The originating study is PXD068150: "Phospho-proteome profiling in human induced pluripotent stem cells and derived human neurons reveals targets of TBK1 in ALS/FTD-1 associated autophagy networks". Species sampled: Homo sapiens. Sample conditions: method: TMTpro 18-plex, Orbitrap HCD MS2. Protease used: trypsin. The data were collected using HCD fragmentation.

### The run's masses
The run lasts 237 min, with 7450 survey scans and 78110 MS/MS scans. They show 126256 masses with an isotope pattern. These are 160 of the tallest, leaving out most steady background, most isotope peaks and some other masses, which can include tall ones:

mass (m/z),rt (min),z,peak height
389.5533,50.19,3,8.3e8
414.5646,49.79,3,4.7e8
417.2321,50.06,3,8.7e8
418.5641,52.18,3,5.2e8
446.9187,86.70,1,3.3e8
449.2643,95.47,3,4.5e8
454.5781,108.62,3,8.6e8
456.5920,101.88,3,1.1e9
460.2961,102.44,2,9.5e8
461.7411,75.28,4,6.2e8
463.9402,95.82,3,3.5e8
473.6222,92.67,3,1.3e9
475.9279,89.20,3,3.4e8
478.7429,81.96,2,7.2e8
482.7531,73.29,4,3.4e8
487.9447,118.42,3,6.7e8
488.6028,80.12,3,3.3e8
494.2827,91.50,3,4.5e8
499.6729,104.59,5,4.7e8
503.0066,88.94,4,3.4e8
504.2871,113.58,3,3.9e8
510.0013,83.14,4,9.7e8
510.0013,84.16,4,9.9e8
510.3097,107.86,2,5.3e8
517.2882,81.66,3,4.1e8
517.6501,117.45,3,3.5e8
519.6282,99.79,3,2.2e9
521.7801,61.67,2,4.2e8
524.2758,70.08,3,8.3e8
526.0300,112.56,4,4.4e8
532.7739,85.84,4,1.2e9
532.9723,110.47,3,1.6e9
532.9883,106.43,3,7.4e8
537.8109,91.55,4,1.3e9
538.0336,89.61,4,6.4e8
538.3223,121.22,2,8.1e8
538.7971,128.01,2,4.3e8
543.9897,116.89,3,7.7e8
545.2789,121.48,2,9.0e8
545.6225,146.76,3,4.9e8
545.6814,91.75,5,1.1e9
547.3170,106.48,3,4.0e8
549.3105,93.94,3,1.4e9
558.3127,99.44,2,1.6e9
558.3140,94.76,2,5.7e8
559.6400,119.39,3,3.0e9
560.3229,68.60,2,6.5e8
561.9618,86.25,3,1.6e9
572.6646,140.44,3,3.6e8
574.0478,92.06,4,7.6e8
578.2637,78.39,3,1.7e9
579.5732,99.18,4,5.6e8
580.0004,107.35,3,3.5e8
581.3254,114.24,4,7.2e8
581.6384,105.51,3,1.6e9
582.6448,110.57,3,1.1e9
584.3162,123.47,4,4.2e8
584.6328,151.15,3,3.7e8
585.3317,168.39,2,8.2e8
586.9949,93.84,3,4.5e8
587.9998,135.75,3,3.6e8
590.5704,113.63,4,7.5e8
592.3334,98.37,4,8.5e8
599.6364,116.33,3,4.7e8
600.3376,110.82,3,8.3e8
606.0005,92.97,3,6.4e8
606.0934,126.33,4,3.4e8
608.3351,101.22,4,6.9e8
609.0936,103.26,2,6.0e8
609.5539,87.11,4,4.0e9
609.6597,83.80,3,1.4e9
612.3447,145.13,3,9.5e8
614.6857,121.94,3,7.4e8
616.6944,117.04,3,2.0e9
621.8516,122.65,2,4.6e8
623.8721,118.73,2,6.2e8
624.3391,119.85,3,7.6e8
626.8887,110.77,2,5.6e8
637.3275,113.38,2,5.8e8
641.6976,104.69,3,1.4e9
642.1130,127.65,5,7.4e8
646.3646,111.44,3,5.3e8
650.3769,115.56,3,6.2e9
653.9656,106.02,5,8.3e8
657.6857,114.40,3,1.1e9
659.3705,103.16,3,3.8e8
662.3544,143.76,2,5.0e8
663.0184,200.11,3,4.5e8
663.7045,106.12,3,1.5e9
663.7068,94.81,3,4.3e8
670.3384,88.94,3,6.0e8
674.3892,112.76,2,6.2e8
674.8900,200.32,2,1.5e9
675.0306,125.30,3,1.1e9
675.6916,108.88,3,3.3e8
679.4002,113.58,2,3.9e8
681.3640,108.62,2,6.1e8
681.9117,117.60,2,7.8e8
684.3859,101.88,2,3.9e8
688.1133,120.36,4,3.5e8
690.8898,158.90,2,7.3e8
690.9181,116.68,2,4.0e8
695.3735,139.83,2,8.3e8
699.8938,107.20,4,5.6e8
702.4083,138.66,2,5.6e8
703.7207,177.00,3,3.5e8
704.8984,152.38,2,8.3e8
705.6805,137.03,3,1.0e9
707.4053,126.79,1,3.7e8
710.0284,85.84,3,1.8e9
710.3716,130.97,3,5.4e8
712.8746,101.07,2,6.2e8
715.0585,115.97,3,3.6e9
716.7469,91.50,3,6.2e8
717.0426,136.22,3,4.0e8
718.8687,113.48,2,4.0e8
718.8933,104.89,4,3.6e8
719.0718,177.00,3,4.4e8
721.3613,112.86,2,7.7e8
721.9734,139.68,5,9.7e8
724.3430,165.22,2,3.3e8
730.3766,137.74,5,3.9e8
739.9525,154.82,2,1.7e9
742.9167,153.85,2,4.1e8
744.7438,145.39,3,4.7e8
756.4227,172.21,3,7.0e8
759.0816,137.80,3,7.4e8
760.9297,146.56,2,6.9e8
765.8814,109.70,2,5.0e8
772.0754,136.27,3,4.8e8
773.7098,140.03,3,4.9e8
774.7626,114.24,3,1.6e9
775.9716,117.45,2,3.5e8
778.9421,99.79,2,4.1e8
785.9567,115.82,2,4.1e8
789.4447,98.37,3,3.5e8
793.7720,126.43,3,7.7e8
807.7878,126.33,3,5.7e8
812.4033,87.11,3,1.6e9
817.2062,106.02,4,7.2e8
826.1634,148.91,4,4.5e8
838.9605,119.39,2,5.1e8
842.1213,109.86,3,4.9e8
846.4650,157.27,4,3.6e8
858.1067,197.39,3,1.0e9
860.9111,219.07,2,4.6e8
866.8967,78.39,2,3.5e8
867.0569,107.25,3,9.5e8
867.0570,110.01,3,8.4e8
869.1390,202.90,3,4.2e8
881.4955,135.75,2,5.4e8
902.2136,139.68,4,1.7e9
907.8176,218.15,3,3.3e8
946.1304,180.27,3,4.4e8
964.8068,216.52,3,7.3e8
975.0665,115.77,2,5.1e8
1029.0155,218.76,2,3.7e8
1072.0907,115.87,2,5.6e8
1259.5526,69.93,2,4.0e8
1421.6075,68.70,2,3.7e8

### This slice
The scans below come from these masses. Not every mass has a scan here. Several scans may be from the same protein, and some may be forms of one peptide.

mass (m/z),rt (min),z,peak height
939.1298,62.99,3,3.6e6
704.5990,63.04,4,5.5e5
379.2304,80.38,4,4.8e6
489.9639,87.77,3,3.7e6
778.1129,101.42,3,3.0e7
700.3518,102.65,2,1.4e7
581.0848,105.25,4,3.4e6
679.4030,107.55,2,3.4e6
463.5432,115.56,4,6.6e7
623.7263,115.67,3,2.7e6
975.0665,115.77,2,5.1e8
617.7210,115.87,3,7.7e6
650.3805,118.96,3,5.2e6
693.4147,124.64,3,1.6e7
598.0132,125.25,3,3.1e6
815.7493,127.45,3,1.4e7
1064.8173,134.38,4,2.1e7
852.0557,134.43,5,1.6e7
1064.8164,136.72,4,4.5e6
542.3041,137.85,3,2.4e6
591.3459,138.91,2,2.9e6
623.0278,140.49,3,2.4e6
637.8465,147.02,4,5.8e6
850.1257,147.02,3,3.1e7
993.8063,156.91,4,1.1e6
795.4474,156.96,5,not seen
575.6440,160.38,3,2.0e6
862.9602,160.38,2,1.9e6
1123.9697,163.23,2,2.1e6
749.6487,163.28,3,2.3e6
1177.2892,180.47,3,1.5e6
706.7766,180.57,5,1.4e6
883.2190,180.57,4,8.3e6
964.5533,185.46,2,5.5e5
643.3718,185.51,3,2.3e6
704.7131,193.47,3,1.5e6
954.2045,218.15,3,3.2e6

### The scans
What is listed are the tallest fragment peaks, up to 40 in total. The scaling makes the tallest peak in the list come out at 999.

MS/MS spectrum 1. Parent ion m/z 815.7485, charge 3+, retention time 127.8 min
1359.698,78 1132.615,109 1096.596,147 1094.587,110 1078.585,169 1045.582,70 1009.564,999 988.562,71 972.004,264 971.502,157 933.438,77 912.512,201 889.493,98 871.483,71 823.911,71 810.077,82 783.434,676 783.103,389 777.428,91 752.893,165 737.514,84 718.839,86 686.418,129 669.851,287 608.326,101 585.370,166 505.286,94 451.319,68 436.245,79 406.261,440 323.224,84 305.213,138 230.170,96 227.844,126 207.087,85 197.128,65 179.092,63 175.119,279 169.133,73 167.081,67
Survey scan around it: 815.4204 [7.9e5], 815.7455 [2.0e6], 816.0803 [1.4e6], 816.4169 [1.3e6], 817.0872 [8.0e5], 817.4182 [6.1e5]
Proposed sequence: (tmtpro)-TPPSTTVGSHS(ph)PPETPVLTR (prob. 0.98)
From: MYND-type zinc finger-containing chromatin reader ZMYND8 (ZMYND8, Q9ULU4)
Peak assignments: 169.133: PV-CO internal, 175.119: y1, 197.128: PV internal, 305.213: cleaved tag, 406.261: b1, 505.286: y9^2+, 585.370: y5, 608.326: y11-H3PO4^2+, 669.851: b11-H3PO4^2+, 686.418: y6, 718.839: b11^2+, 810.077: prec-NH3^3+, 871.483: b6-H2O, 889.493: b6, 912.512: y8, 971.502: y19-H3PO4^2+, 972.004: y19-H3PO4^2+ iso1, 988.562: b7, 1009.564: y9, 1045.582: b8, 1078.585: y10-H3PO4, 1132.615: b9, 1359.698: y13-H3PO4

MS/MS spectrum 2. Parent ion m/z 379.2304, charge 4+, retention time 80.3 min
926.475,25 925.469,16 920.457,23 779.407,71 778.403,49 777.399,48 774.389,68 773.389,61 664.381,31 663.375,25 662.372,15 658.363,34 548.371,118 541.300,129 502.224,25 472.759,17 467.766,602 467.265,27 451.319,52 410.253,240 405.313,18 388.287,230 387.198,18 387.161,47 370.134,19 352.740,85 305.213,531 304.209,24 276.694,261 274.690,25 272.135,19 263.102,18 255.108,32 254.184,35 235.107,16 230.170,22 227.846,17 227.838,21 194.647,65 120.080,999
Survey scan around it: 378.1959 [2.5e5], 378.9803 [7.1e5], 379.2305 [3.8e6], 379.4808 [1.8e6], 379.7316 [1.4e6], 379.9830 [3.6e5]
Proposed sequence: K(tmtpro)FDDRPK(tmtpro) (prob. 0.95)
From: FMR1-interacting protein NUFIP2 (NUFIP2, Q7Z417)
Peak assignments: 120.080: immonium F, 235.107: FD-CO internal, 263.102: FD internal, 272.135: DR internal, 274.690: y2^2+, 305.213: cleaved tag, 352.740: y3^2+, 387.161: DDR internal, 405.313: a1, 410.253: y4^2+, 451.319: y1, 467.766: y5^2+, 541.300: y6^2+, 548.371: y2

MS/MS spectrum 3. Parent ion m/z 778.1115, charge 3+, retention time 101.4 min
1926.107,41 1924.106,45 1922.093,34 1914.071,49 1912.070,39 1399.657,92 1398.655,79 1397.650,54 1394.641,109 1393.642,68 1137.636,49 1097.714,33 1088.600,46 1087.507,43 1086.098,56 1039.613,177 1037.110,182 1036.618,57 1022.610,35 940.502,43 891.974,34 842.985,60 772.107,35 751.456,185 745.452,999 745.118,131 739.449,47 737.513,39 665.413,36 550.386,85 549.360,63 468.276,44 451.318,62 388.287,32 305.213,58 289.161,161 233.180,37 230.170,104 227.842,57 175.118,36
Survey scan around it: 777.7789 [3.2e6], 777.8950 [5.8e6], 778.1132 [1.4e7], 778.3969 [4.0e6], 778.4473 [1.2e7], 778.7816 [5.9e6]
Proposed sequence: (tmtpro)-K(tmtpro)S(ph)ESDK(tmtpro)DVK(tmtpro) (prob. 0.60); (tmtpro)-K(tmtpro)SES(ph)DK(tmtpro)DVK(tmtpro) (prob. 0.40)
From: Serine/arginine-rich splicing factor 11 (SRSF11, Q05519)
Peak assignments for the leading candidate: 305.213: cleaved tag, 451.318: y1, 549.360: y4^2+, 550.386: y2, 665.413: y3, 737.513: b1, 745.452: prec-H3PO4^3+, 772.107: prec-H2O^3+, 842.985: b7-H3PO4^2+, 891.974: b7^2+, 1022.610: b4-H3PO4, 1097.714: y4, 1137.636: b5-H3PO4

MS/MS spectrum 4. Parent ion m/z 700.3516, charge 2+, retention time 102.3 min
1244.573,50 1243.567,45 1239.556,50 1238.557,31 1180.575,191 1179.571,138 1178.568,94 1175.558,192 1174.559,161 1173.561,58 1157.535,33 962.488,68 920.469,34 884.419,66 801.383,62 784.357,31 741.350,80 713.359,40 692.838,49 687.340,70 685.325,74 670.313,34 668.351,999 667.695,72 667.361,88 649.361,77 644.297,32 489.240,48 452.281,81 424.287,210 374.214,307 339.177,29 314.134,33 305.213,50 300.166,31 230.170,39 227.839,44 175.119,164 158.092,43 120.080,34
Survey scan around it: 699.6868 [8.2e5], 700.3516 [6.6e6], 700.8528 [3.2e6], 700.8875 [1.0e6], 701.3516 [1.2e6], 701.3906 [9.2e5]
Proposed sequence: (tmtpro)-FM(ox)NPTDQAR (prob. 0.99)
From: WW domain-binding protein 11 (WBP11, Q9Y2W2)
Peak assignments: 120.080: immonium F, 158.092: y1-NH3, 175.119: y1, 305.213: cleaved tag, 314.134: PTD internal, 374.214: y3, 424.287: a1, 452.281: b1, 489.240: y4, 649.361: b3-CH4SO, 668.351: prec-CH4SO^2+, 670.313: y6-NH3, 687.340: y6, 713.359: b3, 784.357: y7-NH3, 801.383: y7, 884.419: y8-CH4SO, 962.488: b6-CH4SO

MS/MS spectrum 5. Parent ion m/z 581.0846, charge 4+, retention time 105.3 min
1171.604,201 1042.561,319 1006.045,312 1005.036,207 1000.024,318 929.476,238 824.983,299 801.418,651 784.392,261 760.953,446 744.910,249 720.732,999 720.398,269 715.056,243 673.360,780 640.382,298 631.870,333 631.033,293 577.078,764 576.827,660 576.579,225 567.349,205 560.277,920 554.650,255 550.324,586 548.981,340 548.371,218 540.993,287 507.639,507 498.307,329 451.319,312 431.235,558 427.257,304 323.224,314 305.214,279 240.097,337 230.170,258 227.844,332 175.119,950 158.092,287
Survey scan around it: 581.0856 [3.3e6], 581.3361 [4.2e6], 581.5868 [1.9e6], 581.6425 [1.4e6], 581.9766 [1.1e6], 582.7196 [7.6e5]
Proposed sequence: (tmtpro)-RK(tmtpro)QEELQQLEQQR (prob. 0.99)
From: Plectin (PLEC, Q15149)
Peak assignments: 158.092: y1-NH3, 175.119: y1, 305.214: cleaved tag, 427.257: b5^3+, 431.235: y3, 507.639: b7^3+, 550.324: b8^3+, 560.277: y4, 567.349: b4-NH3^2+, 576.579: prec-H2O^4+, 576.827: prec-NH3^4+, 577.078: prec-NH3^4+ iso1, 631.033: b10^3+, 631.870: b5-NH3^2+, 640.382: b5^2+, 673.360: y5, 760.953: b7^2+, 784.392: y6-NH3, 801.418: y6, 824.983: b8^2+, 929.476: y7, 1042.561: y8, 1171.604: y9

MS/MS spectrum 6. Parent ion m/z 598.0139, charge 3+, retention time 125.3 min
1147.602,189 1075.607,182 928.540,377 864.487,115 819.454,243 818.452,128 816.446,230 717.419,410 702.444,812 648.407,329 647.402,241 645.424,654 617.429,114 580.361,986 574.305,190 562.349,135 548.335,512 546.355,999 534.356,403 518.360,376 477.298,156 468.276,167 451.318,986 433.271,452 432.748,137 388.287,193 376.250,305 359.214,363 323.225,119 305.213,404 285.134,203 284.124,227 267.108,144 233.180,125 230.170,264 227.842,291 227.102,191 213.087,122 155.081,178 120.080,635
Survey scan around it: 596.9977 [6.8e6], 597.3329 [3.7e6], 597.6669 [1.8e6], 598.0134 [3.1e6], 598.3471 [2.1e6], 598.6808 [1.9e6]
Proposed sequence: (tmtpro)-AGLVGPEFHEK(tmtpro) (prob. 0.99)
From: Plectin (PLEC, Q15149)
Peak assignments: 120.080: immonium F, 155.081: GP internal, 227.102: PE internal, 267.108: HE internal, 284.124: GPE internal, 285.134: FH internal, 305.213: cleaved tag, 359.214: y3^2+, 376.250: b1, 432.748: y4^2+, 433.271: b2, 451.318: y1, 518.360: a3, 546.355: b3, 562.349: y2-H2O, 574.305: y7^2+, 580.361: y2, 617.429: a4, 645.424: b4, 702.444: b5, 717.419: y3, 864.487: y4, 928.540: b7, 1075.607: b8, 1147.602: y7

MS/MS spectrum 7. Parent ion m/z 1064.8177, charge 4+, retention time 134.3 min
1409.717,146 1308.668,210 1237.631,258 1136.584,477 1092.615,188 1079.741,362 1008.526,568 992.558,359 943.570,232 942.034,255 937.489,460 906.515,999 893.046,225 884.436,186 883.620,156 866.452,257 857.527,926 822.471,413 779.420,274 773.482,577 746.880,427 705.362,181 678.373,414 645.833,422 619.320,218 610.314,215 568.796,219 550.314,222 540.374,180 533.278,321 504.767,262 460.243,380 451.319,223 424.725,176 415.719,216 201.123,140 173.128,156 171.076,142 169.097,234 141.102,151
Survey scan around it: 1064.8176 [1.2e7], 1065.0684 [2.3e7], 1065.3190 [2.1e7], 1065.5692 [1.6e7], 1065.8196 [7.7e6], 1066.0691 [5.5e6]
Proposed sequence: (tmtpro)-SSAQTSAAGATATTSTSSTVTVTAPAPAATGS(ph)PVK(tmtpro)K(tmtpro) (prob. 0.85); (tmtpro)-SSAQTSAAGATATTSTSSTVTVTAPAPAAT(ph)GSPVK(tmtpro)K(tmtpro) (prob. 0.10)
From: MYND-type zinc finger-containing chromatin reader ZMYND8 (ZMYND8, Q9ULU4)
Peak assignments for the leading candidate: 141.102: AP-CO internal, 169.097: AP internal, 173.128: TV-CO internal, 201.123: TV internal, 451.319: y1, 540.374: y4^2+, 550.314: b3, 678.373: b4, 773.482: y10-H3PO4^2+, 779.420: b5, 822.471: y10^2+, 857.527: y12-H3PO4^2+, 866.452: b6, 883.620: y2, 893.046: y13-H3PO4^2+, 906.515: y12^2+, 937.489: b7, 942.034: y13^2+, 943.570: y14-H3PO4^2+, 992.558: y14^2+, 1008.526: b8, 1079.741: y4, 1092.615: y16^2+, 1136.584: b10, 1237.631: b11, 1308.668: b12, 1409.717: b13

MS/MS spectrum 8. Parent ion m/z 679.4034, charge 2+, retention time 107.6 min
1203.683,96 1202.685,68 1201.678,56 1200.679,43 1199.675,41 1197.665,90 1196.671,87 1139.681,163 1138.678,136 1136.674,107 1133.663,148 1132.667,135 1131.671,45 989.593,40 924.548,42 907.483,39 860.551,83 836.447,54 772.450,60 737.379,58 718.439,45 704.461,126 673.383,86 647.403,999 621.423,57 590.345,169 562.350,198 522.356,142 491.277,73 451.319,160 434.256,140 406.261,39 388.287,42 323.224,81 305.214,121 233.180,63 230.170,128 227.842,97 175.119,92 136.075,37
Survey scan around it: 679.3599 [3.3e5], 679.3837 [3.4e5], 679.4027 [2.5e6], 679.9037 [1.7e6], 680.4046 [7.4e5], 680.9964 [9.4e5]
Proposed sequence: (tmtpro)-EGVM(ox)VAK(tmtpro) (prob. 0.99)
From: Plectin (PLEC, Q15149) (or a close relative)
Peak assignments: 305.214: cleaved tag, 406.261: a1, 434.256: b1, 451.319: y1, 491.277: b2, 522.356: y2, 562.350: a3, 590.345: b3, 621.423: y3, 647.403: prec-CH4SO^2+, 673.383: b4-CH4SO, 704.461: y4-CH4SO, 737.379: b4, 772.450: b5-CH4SO, 836.447: b5, 860.551: y6-CH4SO, 907.483: b6, 924.548: y6

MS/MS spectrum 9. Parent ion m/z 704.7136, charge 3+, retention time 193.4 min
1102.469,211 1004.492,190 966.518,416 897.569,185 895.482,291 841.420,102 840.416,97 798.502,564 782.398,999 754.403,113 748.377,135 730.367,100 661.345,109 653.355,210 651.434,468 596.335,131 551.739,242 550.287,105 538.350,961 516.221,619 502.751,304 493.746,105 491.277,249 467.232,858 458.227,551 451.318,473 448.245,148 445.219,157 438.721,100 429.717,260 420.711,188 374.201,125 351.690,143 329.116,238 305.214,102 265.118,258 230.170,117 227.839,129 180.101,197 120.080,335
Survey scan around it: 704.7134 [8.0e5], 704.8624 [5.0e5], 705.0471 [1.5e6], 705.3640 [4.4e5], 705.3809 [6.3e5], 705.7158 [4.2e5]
Proposed sequence: (tmtpro)-ADTS(ph)SQGALVFLSK(tmtpro) (prob. 0.45); (tmtpro)-ADTSS(ph)QGALVFLSK(tmtpro) (prob. 0.25); (tmtpro)-ADT(ph)SSQGALVFLSK(tmtpro) (prob. 0.25)
From: FMR1-interacting protein NUFIP2 (NUFIP2, Q7Z417)
Peak assignments for the leading candidate: 120.080: immonium F, 305.214: cleaved tag, 451.318: y1, 491.277: b2, 538.350: y2, 651.434: y3, 661.345: b4-H3PO4, 748.377: b5-H3PO4, 798.502: y4, 897.569: y5, 1004.492: b8-H3PO4, 1102.469: b8

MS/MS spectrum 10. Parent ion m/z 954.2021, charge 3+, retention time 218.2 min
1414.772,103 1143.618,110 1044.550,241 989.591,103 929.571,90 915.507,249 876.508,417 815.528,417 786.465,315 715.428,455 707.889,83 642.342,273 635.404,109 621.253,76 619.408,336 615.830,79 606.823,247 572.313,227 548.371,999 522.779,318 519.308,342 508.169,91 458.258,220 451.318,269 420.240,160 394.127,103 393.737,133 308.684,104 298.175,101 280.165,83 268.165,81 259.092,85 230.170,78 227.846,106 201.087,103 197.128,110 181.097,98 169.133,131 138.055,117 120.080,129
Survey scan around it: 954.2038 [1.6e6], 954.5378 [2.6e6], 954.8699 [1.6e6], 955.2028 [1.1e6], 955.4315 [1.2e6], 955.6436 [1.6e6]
Proposed sequence: (tmtpro)-DVPVAEEVSALFAGELNPVAPK(tmtpro) (prob. 0.99)
From: AP-3 complex subunit delta-1 (AP3D1, O14617)
Peak assignments: 120.080: immonium F, 169.133: VP-CO internal, 197.128: VP internal, 201.087: AE internal, 259.092: EE internal, 268.165: PVA internal, 420.240: b1, 451.318: y1, 519.308: b2, 548.371: y2, 619.408: y3, 715.428: b4, 786.465: b5, 815.528: y5, 915.507: b6, 929.571: y6, 1044.550: b7, 1143.618: b8, 1414.772: b11

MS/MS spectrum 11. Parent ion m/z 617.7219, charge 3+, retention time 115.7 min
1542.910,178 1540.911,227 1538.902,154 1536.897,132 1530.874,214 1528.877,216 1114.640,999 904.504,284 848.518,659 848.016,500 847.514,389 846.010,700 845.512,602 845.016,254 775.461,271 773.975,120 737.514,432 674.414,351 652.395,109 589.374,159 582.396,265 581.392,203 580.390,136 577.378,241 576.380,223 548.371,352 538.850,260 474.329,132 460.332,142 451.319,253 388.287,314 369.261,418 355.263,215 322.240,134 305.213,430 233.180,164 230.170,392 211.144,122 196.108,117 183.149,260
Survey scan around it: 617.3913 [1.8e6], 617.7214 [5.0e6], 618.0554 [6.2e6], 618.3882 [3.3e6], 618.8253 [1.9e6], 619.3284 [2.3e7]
Proposed sequence: (tmtpro)-K(tmtpro)PIETGS(-h2o)PK(tmtpro) (prob. 0.90)
From: Serine/arginine-rich splicing factor 11 (SRSF11, Q05519)
Peak assignments: 305.213: cleaved tag, 369.261: b1^2+, 451.319: y1, 474.329: b3^2+, 538.850: b4^2+, 548.371: y2, 589.374: b5^2+, 652.395: b7^2+, 674.414: y4, 737.514: b1, 775.461: y5, 904.504: y6, 1114.640: y8

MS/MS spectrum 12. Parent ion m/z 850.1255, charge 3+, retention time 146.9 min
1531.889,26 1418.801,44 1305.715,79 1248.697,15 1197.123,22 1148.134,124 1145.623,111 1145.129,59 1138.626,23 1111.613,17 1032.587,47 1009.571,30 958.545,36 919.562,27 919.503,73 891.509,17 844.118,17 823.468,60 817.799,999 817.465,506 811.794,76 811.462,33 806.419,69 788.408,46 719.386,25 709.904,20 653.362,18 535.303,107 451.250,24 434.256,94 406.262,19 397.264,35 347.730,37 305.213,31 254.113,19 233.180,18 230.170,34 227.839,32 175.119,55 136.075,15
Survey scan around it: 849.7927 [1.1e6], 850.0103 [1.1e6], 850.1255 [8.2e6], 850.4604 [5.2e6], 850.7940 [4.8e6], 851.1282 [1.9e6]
Proposed sequence: (tmtpro)-ETPSSILLGSNQGS(ph)VSK(tmtpro)R (prob. 0.80); (tmtpro)-ETPSSILLGS(ph)NQGSVSK(tmtpro)R (prob. 0.15)
From: a variant or close relative of MYND-type zinc finger-containing chromatin reader ZMYND8 (ZMYND8, Q9ULU4)
Peak assignments for the leading candidate: 175.119: y1, 305.213: cleaved tag, 347.730: y3^2+, 397.264: y4^2+, 406.262: a1, 434.256: b1, 535.303: b2, 653.362: y10-H3PO4^2+, 709.904: y11-H3PO4^2+, 719.386: b4, 788.408: b5-H2O, 806.419: b5, 817.465: prec-H3PO4^3+, 817.799: prec-H3PO4^3+ iso1, 844.118: prec-H2O^3+, 891.509: a6, 919.503: b6, 919.562: y6-H3PO4, 958.545: y16-H3PO4^2+, 1032.587: b7, 1248.697: y9-H3PO4, 1305.715: y10-H3PO4, 1418.801: y11-H3PO4, 1531.889: y12-H3PO4

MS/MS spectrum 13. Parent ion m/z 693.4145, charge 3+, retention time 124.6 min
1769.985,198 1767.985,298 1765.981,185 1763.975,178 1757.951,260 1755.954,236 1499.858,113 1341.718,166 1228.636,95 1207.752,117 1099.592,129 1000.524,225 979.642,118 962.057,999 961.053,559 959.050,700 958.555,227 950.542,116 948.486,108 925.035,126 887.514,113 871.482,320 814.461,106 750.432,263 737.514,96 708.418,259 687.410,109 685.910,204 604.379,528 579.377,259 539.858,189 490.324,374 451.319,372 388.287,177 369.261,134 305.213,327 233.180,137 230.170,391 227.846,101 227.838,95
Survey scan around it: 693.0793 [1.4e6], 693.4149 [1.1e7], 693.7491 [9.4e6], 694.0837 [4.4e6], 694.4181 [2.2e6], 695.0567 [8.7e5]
Proposed sequence: (tmtpro)-K(tmtpro)LEVEYEQK(tmtpro) (prob. 0.99)
From: WW domain-binding protein 11 (WBP11, Q9Y2W2)
Peak assignments: 305.213: cleaved tag, 369.261: b1^2+, 451.319: y1, 490.324: b3^2+, 539.858: b4^2+, 579.377: y2, 604.379: b5^2+, 685.910: b6^2+, 687.410: prec-H2O^3+, 708.418: y3, 737.514: b1, 750.432: b7^2+, 814.461: b8^2+, 871.482: y4, 979.642: b3, 1000.524: y5, 1099.592: y6, 1207.752: b5, 1228.636: y7, 1341.718: y8, 1499.858: b7

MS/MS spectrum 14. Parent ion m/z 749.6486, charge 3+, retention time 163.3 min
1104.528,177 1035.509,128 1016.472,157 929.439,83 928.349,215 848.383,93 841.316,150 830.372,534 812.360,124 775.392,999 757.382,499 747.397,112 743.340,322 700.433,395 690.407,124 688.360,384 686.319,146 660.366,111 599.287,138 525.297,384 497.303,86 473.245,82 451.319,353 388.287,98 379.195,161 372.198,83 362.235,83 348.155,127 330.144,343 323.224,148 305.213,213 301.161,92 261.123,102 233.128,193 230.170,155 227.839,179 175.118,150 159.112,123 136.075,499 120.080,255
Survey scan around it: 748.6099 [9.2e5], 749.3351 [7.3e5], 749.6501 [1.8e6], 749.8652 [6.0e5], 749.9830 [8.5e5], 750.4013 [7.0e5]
Proposed sequence: (tmtpro)-GYYSPYSVSGSGS(ph)TAGS(ph)R (prob. 0.45); (tmtpro)-GYYSPYSVSGS(ph)GSTAGS(ph)R (prob. 0.40); (tmtpro)-GYYSPYSVS(ph)GSGSTAGS(ph)R (prob. 0.05)
From: Plectin (PLEC, Q15149)
Peak assignments for the leading candidate: 136.075: immonium Y, 175.118: y1, 233.128: PY-CO internal, 261.123: PY internal, 301.161: y3-H3PO4, 305.213: cleaved tag, 330.144: YSP-H2O internal, 348.155: YSP internal, 362.235: b1, 372.198: y4-H3PO4, 473.245: y5-H3PO4, 497.303: a2, 525.297: b2, 660.366: a3, 688.360: b3, 747.397: a4, 757.382: b4-H2O, 775.392: b4, 841.316: y9-H3PO4, 928.349: y10-H3PO4, 1035.509: b6, 1104.528: b7-H2O

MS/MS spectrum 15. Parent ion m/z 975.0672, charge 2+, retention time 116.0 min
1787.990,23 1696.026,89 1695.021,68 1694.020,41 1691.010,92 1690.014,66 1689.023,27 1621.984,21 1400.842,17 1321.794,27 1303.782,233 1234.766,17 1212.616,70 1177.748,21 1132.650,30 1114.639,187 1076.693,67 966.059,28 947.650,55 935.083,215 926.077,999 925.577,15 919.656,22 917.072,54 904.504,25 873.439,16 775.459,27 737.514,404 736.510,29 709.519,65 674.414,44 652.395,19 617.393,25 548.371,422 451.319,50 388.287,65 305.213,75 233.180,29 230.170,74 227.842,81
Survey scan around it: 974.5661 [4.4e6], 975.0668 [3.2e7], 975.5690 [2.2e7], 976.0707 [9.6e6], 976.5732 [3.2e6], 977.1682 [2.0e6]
Compared with scan 11, this peptide measures about 97.98 Da heavier. Shared peaks include scan 11's b1, y1 and y2. Shifted by that mass: that scan's y5 to 873.439, y8 to 1212.616.
Proposed sequence: (tmtpro)-K(tmtpro)PIETGS(ph)PK(tmtpro) (prob. 0.99)
From: Serine/arginine-rich splicing factor 11 (SRSF11, Q05519)
Peak assignments: 305.213: cleaved tag, 451.319: y1, 548.371: y2, 617.393: y3-H3PO4, 652.395: b7-H3PO4^2+, 674.414: y4-H3PO4, 709.519: a1, 737.514: b1, 775.459: y5-H3PO4, 873.439: y5, 904.504: y6-H3PO4, 919.656: a3, 926.077: prec-H3PO4^2+, 947.650: b3, 966.059: prec-H2O^2+, 1076.693: b4, 1114.639: y8-H3PO4, 1177.748: b5, 1212.616: y8, 1234.766: b6, 1303.782: b7-H3PO4, 1400.842: b8-H3PO4

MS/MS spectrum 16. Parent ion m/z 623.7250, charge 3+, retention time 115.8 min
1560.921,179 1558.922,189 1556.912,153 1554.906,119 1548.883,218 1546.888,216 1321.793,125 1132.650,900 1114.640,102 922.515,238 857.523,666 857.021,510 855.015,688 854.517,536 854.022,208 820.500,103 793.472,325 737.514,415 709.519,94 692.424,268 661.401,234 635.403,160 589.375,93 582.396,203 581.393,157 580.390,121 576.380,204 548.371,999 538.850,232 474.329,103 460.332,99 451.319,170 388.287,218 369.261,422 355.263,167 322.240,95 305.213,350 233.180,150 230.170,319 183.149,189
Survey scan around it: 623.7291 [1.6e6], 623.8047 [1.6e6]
Against scan 11, this peptide measures about 18.01 Da heavier. Shared peaks include that scan's b1, b1^2+, b3^2+, b4^2+, b5^2+, y1 and y2. Moved by the same mass, divided by the ion's charge: that scan's b7^2+ to 661.401, y4 to 692.424, y5 to 793.472, y6 to 922.515, y8 to 1132.650.
Proposed sequence: (tmtpro)-K(tmtpro)PIETGSPK(tmtpro) (prob. 0.99)
From: Serine/arginine-rich splicing factor 11 (SRSF11, Q05519)
Peak assignments: 305.213: cleaved tag, 369.261: b1^2+, 451.319: y1, 474.329: b3^2+, 538.850: b4^2+, 548.371: y2, 589.375: b5^2+, 635.403: y3, 661.401: b7^2+, 692.424: y4, 709.519: a1, 737.514: b1, 793.472: y5, 922.515: y6, 1114.640: y8-H2O, 1132.650: y8, 1321.793: b7

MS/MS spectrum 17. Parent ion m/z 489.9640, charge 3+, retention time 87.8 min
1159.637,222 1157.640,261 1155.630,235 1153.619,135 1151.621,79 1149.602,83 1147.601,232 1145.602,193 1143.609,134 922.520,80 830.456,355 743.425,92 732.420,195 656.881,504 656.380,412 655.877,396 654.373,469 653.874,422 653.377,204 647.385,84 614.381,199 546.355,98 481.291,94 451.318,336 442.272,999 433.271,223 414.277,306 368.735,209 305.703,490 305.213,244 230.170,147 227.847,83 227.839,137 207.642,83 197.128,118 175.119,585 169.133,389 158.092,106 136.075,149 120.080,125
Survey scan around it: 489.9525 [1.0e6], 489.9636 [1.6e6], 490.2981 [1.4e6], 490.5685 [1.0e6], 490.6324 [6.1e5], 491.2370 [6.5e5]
Proposed sequence: (tmtpro)-QLADK(tmtpro)ER (prob. 0.95)
From: Cytosolic iron-sulfur assembly component 2B (CIAO2B, Q9Y3D0)
Peak assignments: 158.092: y1-NH3, 175.119: y1, 305.213: cleaved tag, 368.735: y3^2+, 433.271: b1, 546.355: b2, 647.385: b6^2+, 732.420: b4, 922.520: y5

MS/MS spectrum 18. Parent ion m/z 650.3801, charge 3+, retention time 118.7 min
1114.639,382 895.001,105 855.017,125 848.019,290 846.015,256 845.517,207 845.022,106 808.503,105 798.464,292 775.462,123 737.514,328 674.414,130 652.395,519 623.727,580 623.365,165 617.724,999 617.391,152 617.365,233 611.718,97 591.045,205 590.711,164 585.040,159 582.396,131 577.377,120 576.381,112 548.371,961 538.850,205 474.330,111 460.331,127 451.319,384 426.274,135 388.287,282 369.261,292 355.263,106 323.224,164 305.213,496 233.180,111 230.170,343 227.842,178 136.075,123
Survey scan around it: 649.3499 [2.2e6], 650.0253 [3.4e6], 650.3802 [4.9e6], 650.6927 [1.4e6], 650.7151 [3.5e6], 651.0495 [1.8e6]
The same neutral mass as scan 15, at another charge, but 3 min later. Shared peaks include scan 15's b1, y1 and y2.
Proposed sequence: (tmtpro)-K(tmtpro)PIETGS(ph)PK(tmtpro) (prob. 0.99)
From: Serine/arginine-rich splicing factor 11 (SRSF11, Q05519)
Peak assignments: 305.213: cleaved tag, 369.261: b1^2+, 451.319: y1, 474.330: b3^2+, 538.850: b4^2+, 548.371: y2, 617.391: y3-H3PO4, 617.724: prec-H3PO4^3+, 652.395: b7-H3PO4^2+, 674.414: y4-H3PO4, 737.514: b1, 775.462: y5-H3PO4, 1114.639: y8-H3PO4

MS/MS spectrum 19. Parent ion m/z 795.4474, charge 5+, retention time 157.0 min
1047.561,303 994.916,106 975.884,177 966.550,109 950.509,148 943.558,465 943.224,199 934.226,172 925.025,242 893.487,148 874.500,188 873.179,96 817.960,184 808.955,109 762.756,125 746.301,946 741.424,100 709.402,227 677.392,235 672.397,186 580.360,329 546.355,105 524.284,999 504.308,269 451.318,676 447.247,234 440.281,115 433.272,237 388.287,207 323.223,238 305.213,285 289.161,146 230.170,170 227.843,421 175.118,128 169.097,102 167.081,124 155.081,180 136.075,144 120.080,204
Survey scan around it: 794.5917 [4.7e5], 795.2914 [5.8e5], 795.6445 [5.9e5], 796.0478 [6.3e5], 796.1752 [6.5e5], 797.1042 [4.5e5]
Proposed sequence: (tmtpro)-QAPAPTVIRDPPSITPAVK(tmtpro)S(ph)PLPGPSEEK(tmtpro) selected as M+1 (prob. 0.85)
From: Chromatin assembly factor 1 subunit B (CHAF1B, Q13112)
Peak assignments: 155.081: PG internal, 169.097: AP internal, 305.213: cleaved tag, 433.272: b1, 447.247: y5^2+, 451.318: y1, 504.308: b2, 524.284: y7^2+, 580.360: y2, 672.397: b4, 677.392: b10^2+, 709.402: y3, 808.955: b13-H2O^2+, 817.960: b13^2+, 874.500: b14^2+, 893.487: y5, 925.025: b15^2+, 950.509: y6, 975.884: b22^3+, 1047.561: y7

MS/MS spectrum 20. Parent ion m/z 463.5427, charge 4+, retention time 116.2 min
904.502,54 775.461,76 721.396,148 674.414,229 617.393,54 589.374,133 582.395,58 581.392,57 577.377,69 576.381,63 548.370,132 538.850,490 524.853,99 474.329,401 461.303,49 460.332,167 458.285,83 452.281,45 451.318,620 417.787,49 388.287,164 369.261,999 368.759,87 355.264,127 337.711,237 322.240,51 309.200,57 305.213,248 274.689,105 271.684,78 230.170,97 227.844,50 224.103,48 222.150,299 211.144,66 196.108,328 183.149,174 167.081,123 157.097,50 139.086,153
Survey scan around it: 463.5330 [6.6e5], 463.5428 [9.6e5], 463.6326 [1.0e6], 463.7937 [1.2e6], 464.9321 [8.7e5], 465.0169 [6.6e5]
The same neutral mass as scan 11, at another charge and at about the same time. Recurring here: scan 11's b3^2+, b4^2+, b5^2+, y1, y2, y4, y5 and y6.
Proposed sequence: (tmtpro)-K(tmtpro)PIETGS(-h2o)PK(tmtpro) (prob. 0.90)
From: Serine/arginine-rich splicing factor 11 (SRSF11, Q05519)
Peak assignments: 139.086: S(-h2o)P-CO internal, 167.081: S(-h2o)P internal, 183.149: PI-CO internal, 211.144: PI internal, 224.103: GS(-h2o)P internal, 274.689: y2^2+, 305.213: cleaved tag, 309.200: y3^2+, 337.711: y4^2+, 369.261: b1^2+, 417.787: b2^2+, 451.318: y1, 474.329: b3^2+, 538.850: b4^2+, 548.370: y2, 589.374: b5^2+, 617.393: y3, 674.414: y4, 775.461: y5, 904.502: y6

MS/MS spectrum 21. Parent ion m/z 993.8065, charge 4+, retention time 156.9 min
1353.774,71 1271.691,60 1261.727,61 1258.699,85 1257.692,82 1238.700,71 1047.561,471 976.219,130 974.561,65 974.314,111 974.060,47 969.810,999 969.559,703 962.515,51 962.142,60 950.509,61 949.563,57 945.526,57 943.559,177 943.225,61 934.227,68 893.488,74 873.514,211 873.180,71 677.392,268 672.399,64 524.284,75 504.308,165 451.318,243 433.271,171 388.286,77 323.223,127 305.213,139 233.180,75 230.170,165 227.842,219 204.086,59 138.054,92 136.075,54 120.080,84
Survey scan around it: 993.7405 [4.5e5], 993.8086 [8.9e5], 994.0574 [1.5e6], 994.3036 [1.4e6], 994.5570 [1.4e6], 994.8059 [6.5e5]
Proposed sequence: (tmtpro)-QAPAPTVIRDPPSITPAVK(tmtpro)S(ph)PLPGPSEEK(tmtpro) (prob. 0.45); (tmtpro)-QAPAPTVIRDPPSIT(ph)PAVK(tmtpro)SPLPGPSEEK(tmtpro) (prob. 0.30); (tmtpro)-QAPAPTVIRDPPS(ph)ITPAVK(tmtpro)SPLPGPSEEK(tmtpro) (prob. 0.15)
From: Chromatin assembly factor 1 subunit B (CHAF1B, Q13112)
Peak assignments for the leading candidate: 305.213: cleaved tag, 433.271: b1, 451.318: y1, 504.308: b2, 524.284: y7^2+, 672.399: b4, 677.392: b10^2+, 893.488: y5, 950.509: y6, 969.559: b7, 1047.561: y7, 1257.692: y9, 1258.699: y9 iso1, 1353.774: b10

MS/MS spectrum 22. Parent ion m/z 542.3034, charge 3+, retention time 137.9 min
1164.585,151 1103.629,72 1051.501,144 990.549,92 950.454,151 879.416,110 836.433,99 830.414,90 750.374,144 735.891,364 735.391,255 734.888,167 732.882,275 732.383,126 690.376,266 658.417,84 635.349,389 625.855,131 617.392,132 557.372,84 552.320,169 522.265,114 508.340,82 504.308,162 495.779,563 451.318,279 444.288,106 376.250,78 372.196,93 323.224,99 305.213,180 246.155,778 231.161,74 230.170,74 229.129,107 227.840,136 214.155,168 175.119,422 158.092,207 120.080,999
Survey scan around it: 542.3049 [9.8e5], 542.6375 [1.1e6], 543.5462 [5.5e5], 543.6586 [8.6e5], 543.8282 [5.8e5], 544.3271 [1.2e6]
Proposed sequence: (tmtpro)-RLTAEDLFEAR (prob. 0.99)
From: Plectin (PLEC, Q15149)
Peak assignments: 120.080: immonium F, 158.092: y1-NH3, 175.119: y1, 229.129: y2-NH3, 231.161: b1^2+, 246.155: y2, 305.213: cleaved tag, 495.779: b6^2+, 522.265: y4, 552.320: b7^2+, 557.372: b2-NH3, 625.855: b8^2+, 635.349: y5, 658.417: b3-NH3, 690.376: b9^2+, 750.374: y6, 879.416: y7, 950.454: y8, 990.549: b6, 1051.501: y9, 1103.629: b7, 1164.585: y10

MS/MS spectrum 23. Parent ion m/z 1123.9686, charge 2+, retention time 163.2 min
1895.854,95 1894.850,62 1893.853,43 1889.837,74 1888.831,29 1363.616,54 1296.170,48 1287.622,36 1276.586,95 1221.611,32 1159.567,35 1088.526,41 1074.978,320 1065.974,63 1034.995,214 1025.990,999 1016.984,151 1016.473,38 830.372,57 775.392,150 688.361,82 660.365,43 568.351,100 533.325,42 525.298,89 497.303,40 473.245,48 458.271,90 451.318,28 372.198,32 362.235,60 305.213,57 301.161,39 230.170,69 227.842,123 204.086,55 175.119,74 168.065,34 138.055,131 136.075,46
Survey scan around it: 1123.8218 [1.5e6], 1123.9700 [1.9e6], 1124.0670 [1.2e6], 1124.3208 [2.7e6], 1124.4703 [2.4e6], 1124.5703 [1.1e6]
Proposed sequence: (tmtpro)-GYYSPYSVSGSGS(ph)TAGS(ph)R (prob. 0.35); (tmtpro)-GYYSPYSVSGS(ph)GSTAGS(ph)R (prob. 0.30); (tmtpro)-GYYSPYSVS(ph)GSGSTAGS(ph)R (prob. 0.25)
From: Plectin (PLEC, Q15149)
Peak assignments for the leading candidate: 136.075: immonium Y, 175.119: y1, 301.161: y3-H3PO4, 305.213: cleaved tag, 362.235: b1, 372.198: y4-H3PO4, 473.245: y5-H3PO4, 497.303: a2, 525.298: b2, 660.365: a3, 688.361: b3, 775.392: b4, 1074.978: prec-H3PO4^2+, 1221.611: b8

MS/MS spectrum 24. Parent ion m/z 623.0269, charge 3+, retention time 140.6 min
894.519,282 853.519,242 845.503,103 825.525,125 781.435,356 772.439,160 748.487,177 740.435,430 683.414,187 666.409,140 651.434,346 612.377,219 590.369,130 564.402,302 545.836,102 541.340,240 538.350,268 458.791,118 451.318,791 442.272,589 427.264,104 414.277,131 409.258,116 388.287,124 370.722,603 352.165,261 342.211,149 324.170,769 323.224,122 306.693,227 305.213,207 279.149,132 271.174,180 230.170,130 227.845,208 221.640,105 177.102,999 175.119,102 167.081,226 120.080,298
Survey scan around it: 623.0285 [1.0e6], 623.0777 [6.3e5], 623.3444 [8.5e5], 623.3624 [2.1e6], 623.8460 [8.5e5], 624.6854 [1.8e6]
Proposed sequence: (tmtpro)-HVAAGLVS(ph)PSLK(tmtpro) (prob. 0.99)
From: Serine/arginine-rich splicing factor 11 (SRSF11, Q05519)
Peak assignments: 221.640: b1^2+, 271.174: b2^2+, 305.213: cleaved tag, 306.693: b3^2+, 342.211: b4^2+, 370.722: b5^2+, 409.258: y5-H3PO4^2+, 414.277: a1, 427.264: b6^2+, 442.272: b1, 451.318: y1, 458.791: y6-H3PO4^2+, 541.340: b2, 564.402: y2, 590.369: prec-H3PO4^3+, 612.377: b3, 651.434: y3, 683.414: b4, 740.435: b5, 748.487: y4, 825.525: a6, 853.519: b6

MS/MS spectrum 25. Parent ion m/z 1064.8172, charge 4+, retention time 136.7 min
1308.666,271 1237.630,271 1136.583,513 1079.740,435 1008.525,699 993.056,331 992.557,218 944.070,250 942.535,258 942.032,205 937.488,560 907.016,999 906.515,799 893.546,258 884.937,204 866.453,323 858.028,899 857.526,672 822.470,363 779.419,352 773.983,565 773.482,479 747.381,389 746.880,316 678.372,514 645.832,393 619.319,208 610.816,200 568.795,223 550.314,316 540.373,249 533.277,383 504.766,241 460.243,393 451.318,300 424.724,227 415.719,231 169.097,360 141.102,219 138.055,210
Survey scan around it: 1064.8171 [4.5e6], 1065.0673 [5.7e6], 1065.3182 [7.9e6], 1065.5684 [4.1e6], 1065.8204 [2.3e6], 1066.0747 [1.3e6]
The same precursor as scan 7, but 2 min later. The peaks in common include that scan's b12, y1, y4, y4^2+, y10^2+, y12^2+, y13^2+ and y14^2+.
Proposed sequence: (tmtpro)-SSAQTSAAGATATTSTSSTVTVTAPAPAATGS(ph)PVK(tmtpro)K(tmtpro) (prob. 0.80); (tmtpro)-SSAQTSAAGATATTSTSSTVTVTAPAPAAT(ph)GSPVK(tmtpro)K(tmtpro) (prob. 0.10)
From: MYND-type zinc finger-containing chromatin reader ZMYND8 (ZMYND8, Q9ULU4)
Peak assignments for the leading candidate: 141.102: AP-CO internal, 169.097: AP internal, 451.318: y1, 540.373: y4^2+, 550.314: b3, 678.372: b4, 773.482: y10-H3PO4^2+, 773.983: y10-H3PO4^2+ iso1, 779.419: b5, 822.470: y10^2+, 857.526: y12-H3PO4^2+, 858.028: y12-H3PO4^2+ iso1, 866.453: b6, 906.515: y12^2+, 907.016: y12^2+ iso1, 937.488: b7, 942.032: y13^2+, 942.535: y13^2+ iso1, 992.557: y14^2+, 993.056: y14^2+ iso1, 1008.525: b8, 1079.740: y4, 1136.583: b10, 1237.630: b11, 1308.666: b12

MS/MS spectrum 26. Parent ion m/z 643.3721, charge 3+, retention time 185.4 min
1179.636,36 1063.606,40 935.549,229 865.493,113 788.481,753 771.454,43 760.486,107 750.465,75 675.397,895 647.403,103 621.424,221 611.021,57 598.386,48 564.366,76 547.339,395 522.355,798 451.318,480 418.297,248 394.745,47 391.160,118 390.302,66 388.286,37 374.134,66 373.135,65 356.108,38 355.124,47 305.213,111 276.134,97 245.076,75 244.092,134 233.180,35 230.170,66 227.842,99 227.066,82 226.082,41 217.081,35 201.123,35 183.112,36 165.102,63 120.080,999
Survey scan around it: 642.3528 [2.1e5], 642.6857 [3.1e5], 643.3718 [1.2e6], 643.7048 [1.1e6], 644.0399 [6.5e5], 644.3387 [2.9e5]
Proposed sequence: (tmtpro)-LEQLFQDEVAK(tmtpro) (prob. 0.99)
From: Plectin (PLEC, Q15149)
Peak assignments: 120.080: immonium F, 217.081: DE-CO internal, 227.066: DE-H2O internal, 244.092: QD internal, 245.076: DE internal, 276.134: FQ internal, 305.213: cleaved tag, 355.124: QDE-H2O internal, 373.135: QDE internal, 390.302: a1, 391.160: FQD internal, 418.297: b1, 451.318: y1, 522.355: y2, 547.339: b2, 621.424: y3, 647.403: a3, 675.397: b3, 750.465: y4, 760.486: a4, 771.454: b4-NH3, 788.481: b4, 865.493: y5, 935.549: b5, 1063.606: b6

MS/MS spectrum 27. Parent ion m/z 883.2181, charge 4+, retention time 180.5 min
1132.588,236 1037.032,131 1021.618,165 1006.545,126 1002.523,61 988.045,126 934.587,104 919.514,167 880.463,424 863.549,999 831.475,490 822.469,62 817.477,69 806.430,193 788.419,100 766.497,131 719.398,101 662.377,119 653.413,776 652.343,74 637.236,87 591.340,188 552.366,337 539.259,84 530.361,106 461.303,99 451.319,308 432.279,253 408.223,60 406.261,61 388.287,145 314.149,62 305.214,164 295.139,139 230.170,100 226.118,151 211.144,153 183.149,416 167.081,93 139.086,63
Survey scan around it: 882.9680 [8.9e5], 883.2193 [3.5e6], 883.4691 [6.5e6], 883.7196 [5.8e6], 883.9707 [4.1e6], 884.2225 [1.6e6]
Proposed sequence: (tmtpro)-TGQAGSLSGS(ph)PK(tmtpro)PFS(ph)PQLSAPITTK(tmtpro) (prob. 0.98)
From: MYND-type zinc finger-containing chromatin reader ZMYND8 (ZMYND8, Q9ULU4)
Peak assignments: 183.149: PI-CO internal, 211.144: PI internal, 226.118: PQ internal, 305.214: cleaved tag, 406.261: b1, 432.279: y5^2+, 451.319: y1, 530.361: PK(tmtpro) internal, 552.366: y2, 591.340: b3, 637.236: PFS(ph)PQ internal, 653.413: y3, 662.377: b4, 719.398: b5, 766.497: y4, 788.419: b6-H2O, 806.430: b6, 831.475: b12-H3PO4^2+, 863.549: y5, 880.463: b12^2+, 919.514: b7, 934.587: y6, 1002.523: b14^2+, 1006.545: b8, 1021.618: y7, 1037.032: b15-H3PO4^2+, 1132.588: b10-H3PO4

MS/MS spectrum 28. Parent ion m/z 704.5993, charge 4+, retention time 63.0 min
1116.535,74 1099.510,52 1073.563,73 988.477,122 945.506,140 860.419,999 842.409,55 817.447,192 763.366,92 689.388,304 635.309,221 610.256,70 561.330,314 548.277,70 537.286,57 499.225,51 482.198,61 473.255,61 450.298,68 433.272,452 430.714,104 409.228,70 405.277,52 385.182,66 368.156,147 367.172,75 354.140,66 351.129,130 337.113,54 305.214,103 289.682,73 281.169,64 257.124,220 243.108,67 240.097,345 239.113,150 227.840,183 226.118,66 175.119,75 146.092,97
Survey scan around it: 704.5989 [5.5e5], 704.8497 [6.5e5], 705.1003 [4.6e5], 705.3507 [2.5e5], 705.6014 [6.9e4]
Proposed sequence: (tmtpro)-QQQQQQQQNQQQQPQSSQGTR (prob. 0.99)
From: MYND-type zinc finger-containing chromatin reader ZMYND8 (ZMYND8, Q9ULU4)
Peak assignments: 175.119: y1, 226.118: QP internal, 243.108: QN internal, 257.124: QQ internal, 305.214: cleaved tag, 385.182: QQQ internal, 405.277: a1, 430.714: y8^2+, 433.272: b1, 499.225: QQQN internal, 548.277: y5, 561.330: b2, 635.309: y6, 689.388: b3, 763.366: y7, 817.447: b4, 842.409: y8-H2O, 860.419: y8, 945.506: b5, 988.477: y9, 1073.563: b6, 1099.510: y10-NH3, 1116.535: y10

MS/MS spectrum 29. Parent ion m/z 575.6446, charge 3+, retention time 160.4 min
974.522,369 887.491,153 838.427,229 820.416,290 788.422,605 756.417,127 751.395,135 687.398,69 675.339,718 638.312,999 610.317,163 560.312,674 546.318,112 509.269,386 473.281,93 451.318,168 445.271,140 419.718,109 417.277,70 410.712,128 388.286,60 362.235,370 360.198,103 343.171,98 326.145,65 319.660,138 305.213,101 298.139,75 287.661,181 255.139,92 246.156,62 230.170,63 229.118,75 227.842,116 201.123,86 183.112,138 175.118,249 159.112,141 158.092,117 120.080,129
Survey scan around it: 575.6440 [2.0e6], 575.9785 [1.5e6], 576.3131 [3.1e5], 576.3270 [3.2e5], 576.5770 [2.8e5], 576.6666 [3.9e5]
Proposed sequence: (tmtpro)-GM(ox)ELSVLDSLNAR (prob. 0.99)
From: AP-3 complex subunit delta-1 (AP3D1, O14617)
Peak assignments: 158.092: y1-NH3, 175.118: y1, 183.112: LS-H2O internal, 201.123: LS internal, 229.118: LD internal, 246.156: y2, 305.213: cleaved tag, 343.171: y3-NH3, 360.198: y3, 362.235: b1, 445.271: b2-CH4SO, 473.281: y4, 509.269: b2, 560.312: y5, 610.317: a3, 638.312: b3, 675.339: y6, 687.398: b4-CH4SO, 751.395: b4, 788.422: y7, 820.416: b5-H2O, 838.427: b5, 887.491: y8, 974.522: y9

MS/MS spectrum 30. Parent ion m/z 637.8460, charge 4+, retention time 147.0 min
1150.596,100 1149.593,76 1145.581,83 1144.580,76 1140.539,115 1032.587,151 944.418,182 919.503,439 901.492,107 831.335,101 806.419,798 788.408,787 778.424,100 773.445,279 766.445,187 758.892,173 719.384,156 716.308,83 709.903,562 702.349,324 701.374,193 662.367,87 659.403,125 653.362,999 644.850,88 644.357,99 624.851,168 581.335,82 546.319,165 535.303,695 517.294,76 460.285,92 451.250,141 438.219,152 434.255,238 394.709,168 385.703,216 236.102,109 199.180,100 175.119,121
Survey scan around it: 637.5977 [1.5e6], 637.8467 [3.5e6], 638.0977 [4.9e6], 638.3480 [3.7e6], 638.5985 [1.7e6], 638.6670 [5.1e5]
Proposed sequence: (tmtpro)-ETPSSILLGSNQGS(ph)VSK(tmtpro)R (prob. 0.55); (tmtpro)-ETPSSILLGSNQGSVS(ph)K(tmtpro)R (prob. 0.45)
From: a variant or close relative of MYND-type zinc finger-containing chromatin reader ZMYND8 (ZMYND8, Q9ULU4)
Peak assignments for the leading candidate: 175.119: y1, 434.255: b1, 460.285: y6-H3PO4^2+, 517.294: b2-H2O, 535.303: b2, 581.335: y8-H3PO4^2+, 624.851: y9-H3PO4^2+, 653.362: y10-H3PO4^2+, 701.374: b4-H2O, 702.349: y10^2+, 709.903: y11-H3PO4^2+, 719.384: b4, 758.892: y11^2+, 766.445: y12-H3PO4^2+, 778.424: a5, 788.408: b5-H2O, 806.419: b5, 901.492: b6-H2O, 919.503: b6, 1032.587: b7

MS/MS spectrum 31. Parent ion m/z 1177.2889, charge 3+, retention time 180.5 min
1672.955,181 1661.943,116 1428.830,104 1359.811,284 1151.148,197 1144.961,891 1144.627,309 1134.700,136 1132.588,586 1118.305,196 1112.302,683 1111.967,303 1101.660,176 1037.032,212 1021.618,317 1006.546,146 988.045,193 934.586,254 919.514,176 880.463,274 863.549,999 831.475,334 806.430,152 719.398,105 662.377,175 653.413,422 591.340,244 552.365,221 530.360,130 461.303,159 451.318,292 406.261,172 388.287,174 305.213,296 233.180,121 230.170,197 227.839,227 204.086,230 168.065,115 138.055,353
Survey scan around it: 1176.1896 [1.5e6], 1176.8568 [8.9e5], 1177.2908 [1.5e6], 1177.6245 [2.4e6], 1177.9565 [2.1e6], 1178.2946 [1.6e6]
The same neutral mass as scan 27, at another charge and at about the same time. Recurring here: that scan's b8, b12^2+, y1, y2, y3, y5, y6 and y7.
Proposed sequence: (tmtpro)-TGQAGSLSGS(ph)PK(tmtpro)PFS(ph)PQLSAPITTK(tmtpro) (prob. 0.98)
From: MYND-type zinc finger-containing chromatin reader ZMYND8 (ZMYND8, Q9ULU4)
Peak assignments: 305.213: cleaved tag, 406.261: b1, 451.318: y1, 530.360: PK(tmtpro) internal, 552.365: y2, 591.340: b3, 653.413: y3, 662.377: b4, 719.398: b5, 806.430: b6, 831.475: b12-H3PO4^2+, 863.549: y5, 880.463: b12^2+, 919.514: b7, 934.586: y6, 1006.546: b8, 1021.618: y7, 1037.032: b15-H3PO4^2+, 1101.660: y15-H3PO4^2+, 1132.588: b10-H3PO4, 1134.700: y8, 1144.627: prec-H3PO4^3+, 1144.961: prec-H3PO4^3+ iso1, 1359.811: y10, 1428.830: y11-H3PO4, 1661.943: b12-H3PO4, 1672.955: y13-H3PO4

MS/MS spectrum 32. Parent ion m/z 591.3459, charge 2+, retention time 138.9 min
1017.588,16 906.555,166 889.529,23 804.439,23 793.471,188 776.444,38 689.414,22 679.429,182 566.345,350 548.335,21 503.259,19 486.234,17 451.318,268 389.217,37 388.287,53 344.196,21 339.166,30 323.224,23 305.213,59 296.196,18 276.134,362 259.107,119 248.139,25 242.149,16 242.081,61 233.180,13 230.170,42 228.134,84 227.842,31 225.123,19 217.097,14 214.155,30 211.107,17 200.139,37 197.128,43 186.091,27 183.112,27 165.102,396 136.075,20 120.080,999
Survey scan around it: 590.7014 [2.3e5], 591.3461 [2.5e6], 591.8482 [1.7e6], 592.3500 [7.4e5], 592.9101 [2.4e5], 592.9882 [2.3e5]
Proposed sequence: FQLNLDK(tmtpro) (prob. 0.99)
From: MYND-type zinc finger-containing chromatin reader ZMYND8 (ZMYND8, Q9ULU4)
Peak assignments: 120.080: immonium F, 200.139: LN-CO internal, 214.155: QL-CO internal, 228.134: LN internal, 242.149: QL internal, 248.139: a2, 259.107: b2-NH3, 276.134: b2, 305.213: cleaved tag, 389.217: b3, 451.318: y1, 486.234: b4-NH3, 503.259: b4, 548.335: y2-H2O, 566.345: y2, 679.429: y3, 776.444: y4-NH3, 793.471: y4, 889.529: y5-NH3, 906.555: y5, 1017.588: y6-NH3

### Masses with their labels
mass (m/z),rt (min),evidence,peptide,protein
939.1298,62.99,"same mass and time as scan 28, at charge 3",(tmtpro)-QQQQQQQQNQQQQPQSSQGTR,ZMYND8
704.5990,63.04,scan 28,(tmtpro)-QQQQQQQQNQQQQPQSSQGTR,ZMYND8
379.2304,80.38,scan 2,K(tmtpro)FDDRPK(tmtpro),NUFIP2
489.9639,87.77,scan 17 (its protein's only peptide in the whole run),(tmtpro)-QLADK(tmtpro)ER,CIAO2B (rests on one peptide)
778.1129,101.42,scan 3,(tmtpro)-K(tmtpro)S(ph)ESDK(tmtpro)DVK(tmtpro) (site uncertain),SRSF11
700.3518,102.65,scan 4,(tmtpro)-FM(ox)NPTDQAR,WBP11
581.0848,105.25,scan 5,(tmtpro)-RK(tmtpro)QEELQQLEQQR,PLEC
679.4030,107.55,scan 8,(tmtpro)-EGVM(ox)VAK(tmtpro),PLEC (or a close relative)
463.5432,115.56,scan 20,(tmtpro)-K(tmtpro)PIETGS(-h2o)PK(tmtpro),SRSF11
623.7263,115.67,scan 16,(tmtpro)-K(tmtpro)PIETGSPK(tmtpro),SRSF11
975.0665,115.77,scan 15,(tmtpro)-K(tmtpro)PIETGS(ph)PK(tmtpro),SRSF11
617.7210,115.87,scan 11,(tmtpro)-K(tmtpro)PIETGS(-h2o)PK(tmtpro),SRSF11
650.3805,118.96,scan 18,(tmtpro)-K(tmtpro)PIETGS(ph)PK(tmtpro),SRSF11
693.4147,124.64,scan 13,(tmtpro)-K(tmtpro)LEVEYEQK(tmtpro),WBP11
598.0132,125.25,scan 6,(tmtpro)-AGLVGPEFHEK(tmtpro),PLEC
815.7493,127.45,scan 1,(tmtpro)-TPPSTTVGSHS(ph)PPETPVLTR,ZMYND8
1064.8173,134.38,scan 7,(tmtpro)-SSAQTSAAGATATTSTSSTVTVTAPAPAATGS(ph)PVK(tmtpro)K(tmtpro) (site uncertain),ZMYND8
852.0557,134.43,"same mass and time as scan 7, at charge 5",(tmtpro)-SSAQTSAAGATATTSTSSTVTVTAPAPAATGS(ph)PVK(tmtpro)K(tmtpro) (site uncertain),ZMYND8
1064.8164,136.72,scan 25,(tmtpro)-SSAQTSAAGATATTSTSSTVTVTAPAPAATGS(ph)PVK(tmtpro)K(tmtpro) (site uncertain),ZMYND8
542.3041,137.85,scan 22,(tmtpro)-RLTAEDLFEAR,PLEC
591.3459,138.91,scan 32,FQLNLDK(tmtpro),ZMYND8
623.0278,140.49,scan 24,(tmtpro)-HVAAGLVS(ph)PSLK(tmtpro),SRSF11
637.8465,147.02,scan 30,(tmtpro)-ETPSSILLGSNQGS(ph)VSK(tmtpro)R (site uncertain),a variant or close relative of ZMYND8
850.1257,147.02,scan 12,(tmtpro)-ETPSSILLGSNQGS(ph)VSK(tmtpro)R (site uncertain),a variant or close relative of ZMYND8
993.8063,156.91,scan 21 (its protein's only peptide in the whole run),(tmtpro)-QAPAPTVIRDPPSITPAVK(tmtpro)S(ph)PLPGPSEEK(tmtpro) (site uncertain),CHAF1B (rests on one peptide)
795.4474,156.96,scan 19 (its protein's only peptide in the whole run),(tmtpro)-QAPAPTVIRDPPSITPAVK(tmtpro)S(ph)PLPGPSEEK(tmtpro) selected as M+1,CHAF1B (rests on one peptide)
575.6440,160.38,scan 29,(tmtpro)-GM(ox)ELSVLDSLNAR,AP3D1
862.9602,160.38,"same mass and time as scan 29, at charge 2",(tmtpro)-GM(ox)ELSVLDSLNAR,AP3D1
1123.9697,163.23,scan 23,(tmtpro)-GYYSPYSVSGSGS(ph)TAGS(ph)R (site uncertain),PLEC
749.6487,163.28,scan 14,(tmtpro)-GYYSPYSVSGSGS(ph)TAGS(ph)R (site uncertain),PLEC
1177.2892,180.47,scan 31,(tmtpro)-TGQAGSLSGS(ph)PK(tmtpro)PFS(ph)PQLSAPITTK(tmtpro),ZMYND8
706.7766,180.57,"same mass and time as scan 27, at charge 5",(tmtpro)-TGQAGSLSGS(ph)PK(tmtpro)PFS(ph)PQLSAPITTK(tmtpro),ZMYND8
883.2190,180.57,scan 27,(tmtpro)-TGQAGSLSGS(ph)PK(tmtpro)PFS(ph)PQLSAPITTK(tmtpro),ZMYND8
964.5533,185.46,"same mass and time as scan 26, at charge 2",(tmtpro)-LEQLFQDEVAK(tmtpro),PLEC
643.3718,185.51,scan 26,(tmtpro)-LEQLFQDEVAK(tmtpro),PLEC
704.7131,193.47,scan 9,(tmtpro)-ADTS(ph)SQGALVFLSK(tmtpro) (site uncertain),NUFIP2
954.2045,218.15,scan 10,(tmtpro)-DVPVAEEVSALFAGELNPVAPK(tmtpro),AP3D1

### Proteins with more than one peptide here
- Scans 1, 7, 12, 25, 27, 28, 30, 31 and 32: 6 peptides of MYND-type zinc finger-containing chromatin reader ZMYND8 (ZMYND8, Q9ULU4) or of its close relatives.
- Scans 2 and 9: 2 peptides of FMR1-interacting protein NUFIP2 (NUFIP2, Q7Z417). These scans cover residues 314-320 and 604-617 of its 695 residues.
- Scans 3, 11, 15, 16, 18, 20 and 24: 3 peptides of Serine/arginine-rich splicing factor 11 (SRSF11, Q05519). These scans cover residues 200-211, 411-419 and 443-451 of its 484 residues.
- Scans 4 and 13: 2 peptides of WW domain-binding protein 11 (WBP11, Q9Y2W2). These scans cover residues 14-22 and 109-117 of its 641 residues.
- Scans 5, 6, 8, 14, 22, 23 and 26: 6 peptides of Plectin (PLEC, Q15149). These scans cover residues 22-28, 2653-2663, 2705-2717, 3221-3231, 3783-3793 and 4610-4627 of its 4684 residues. 1 of the peptides could also come from a close relative.
- Scans 10 and 29: 2 peptides of AP-3 complex subunit delta-1 (AP3D1, O14617). These scans cover residues 589-610 and 963-975 of its 1153 residues.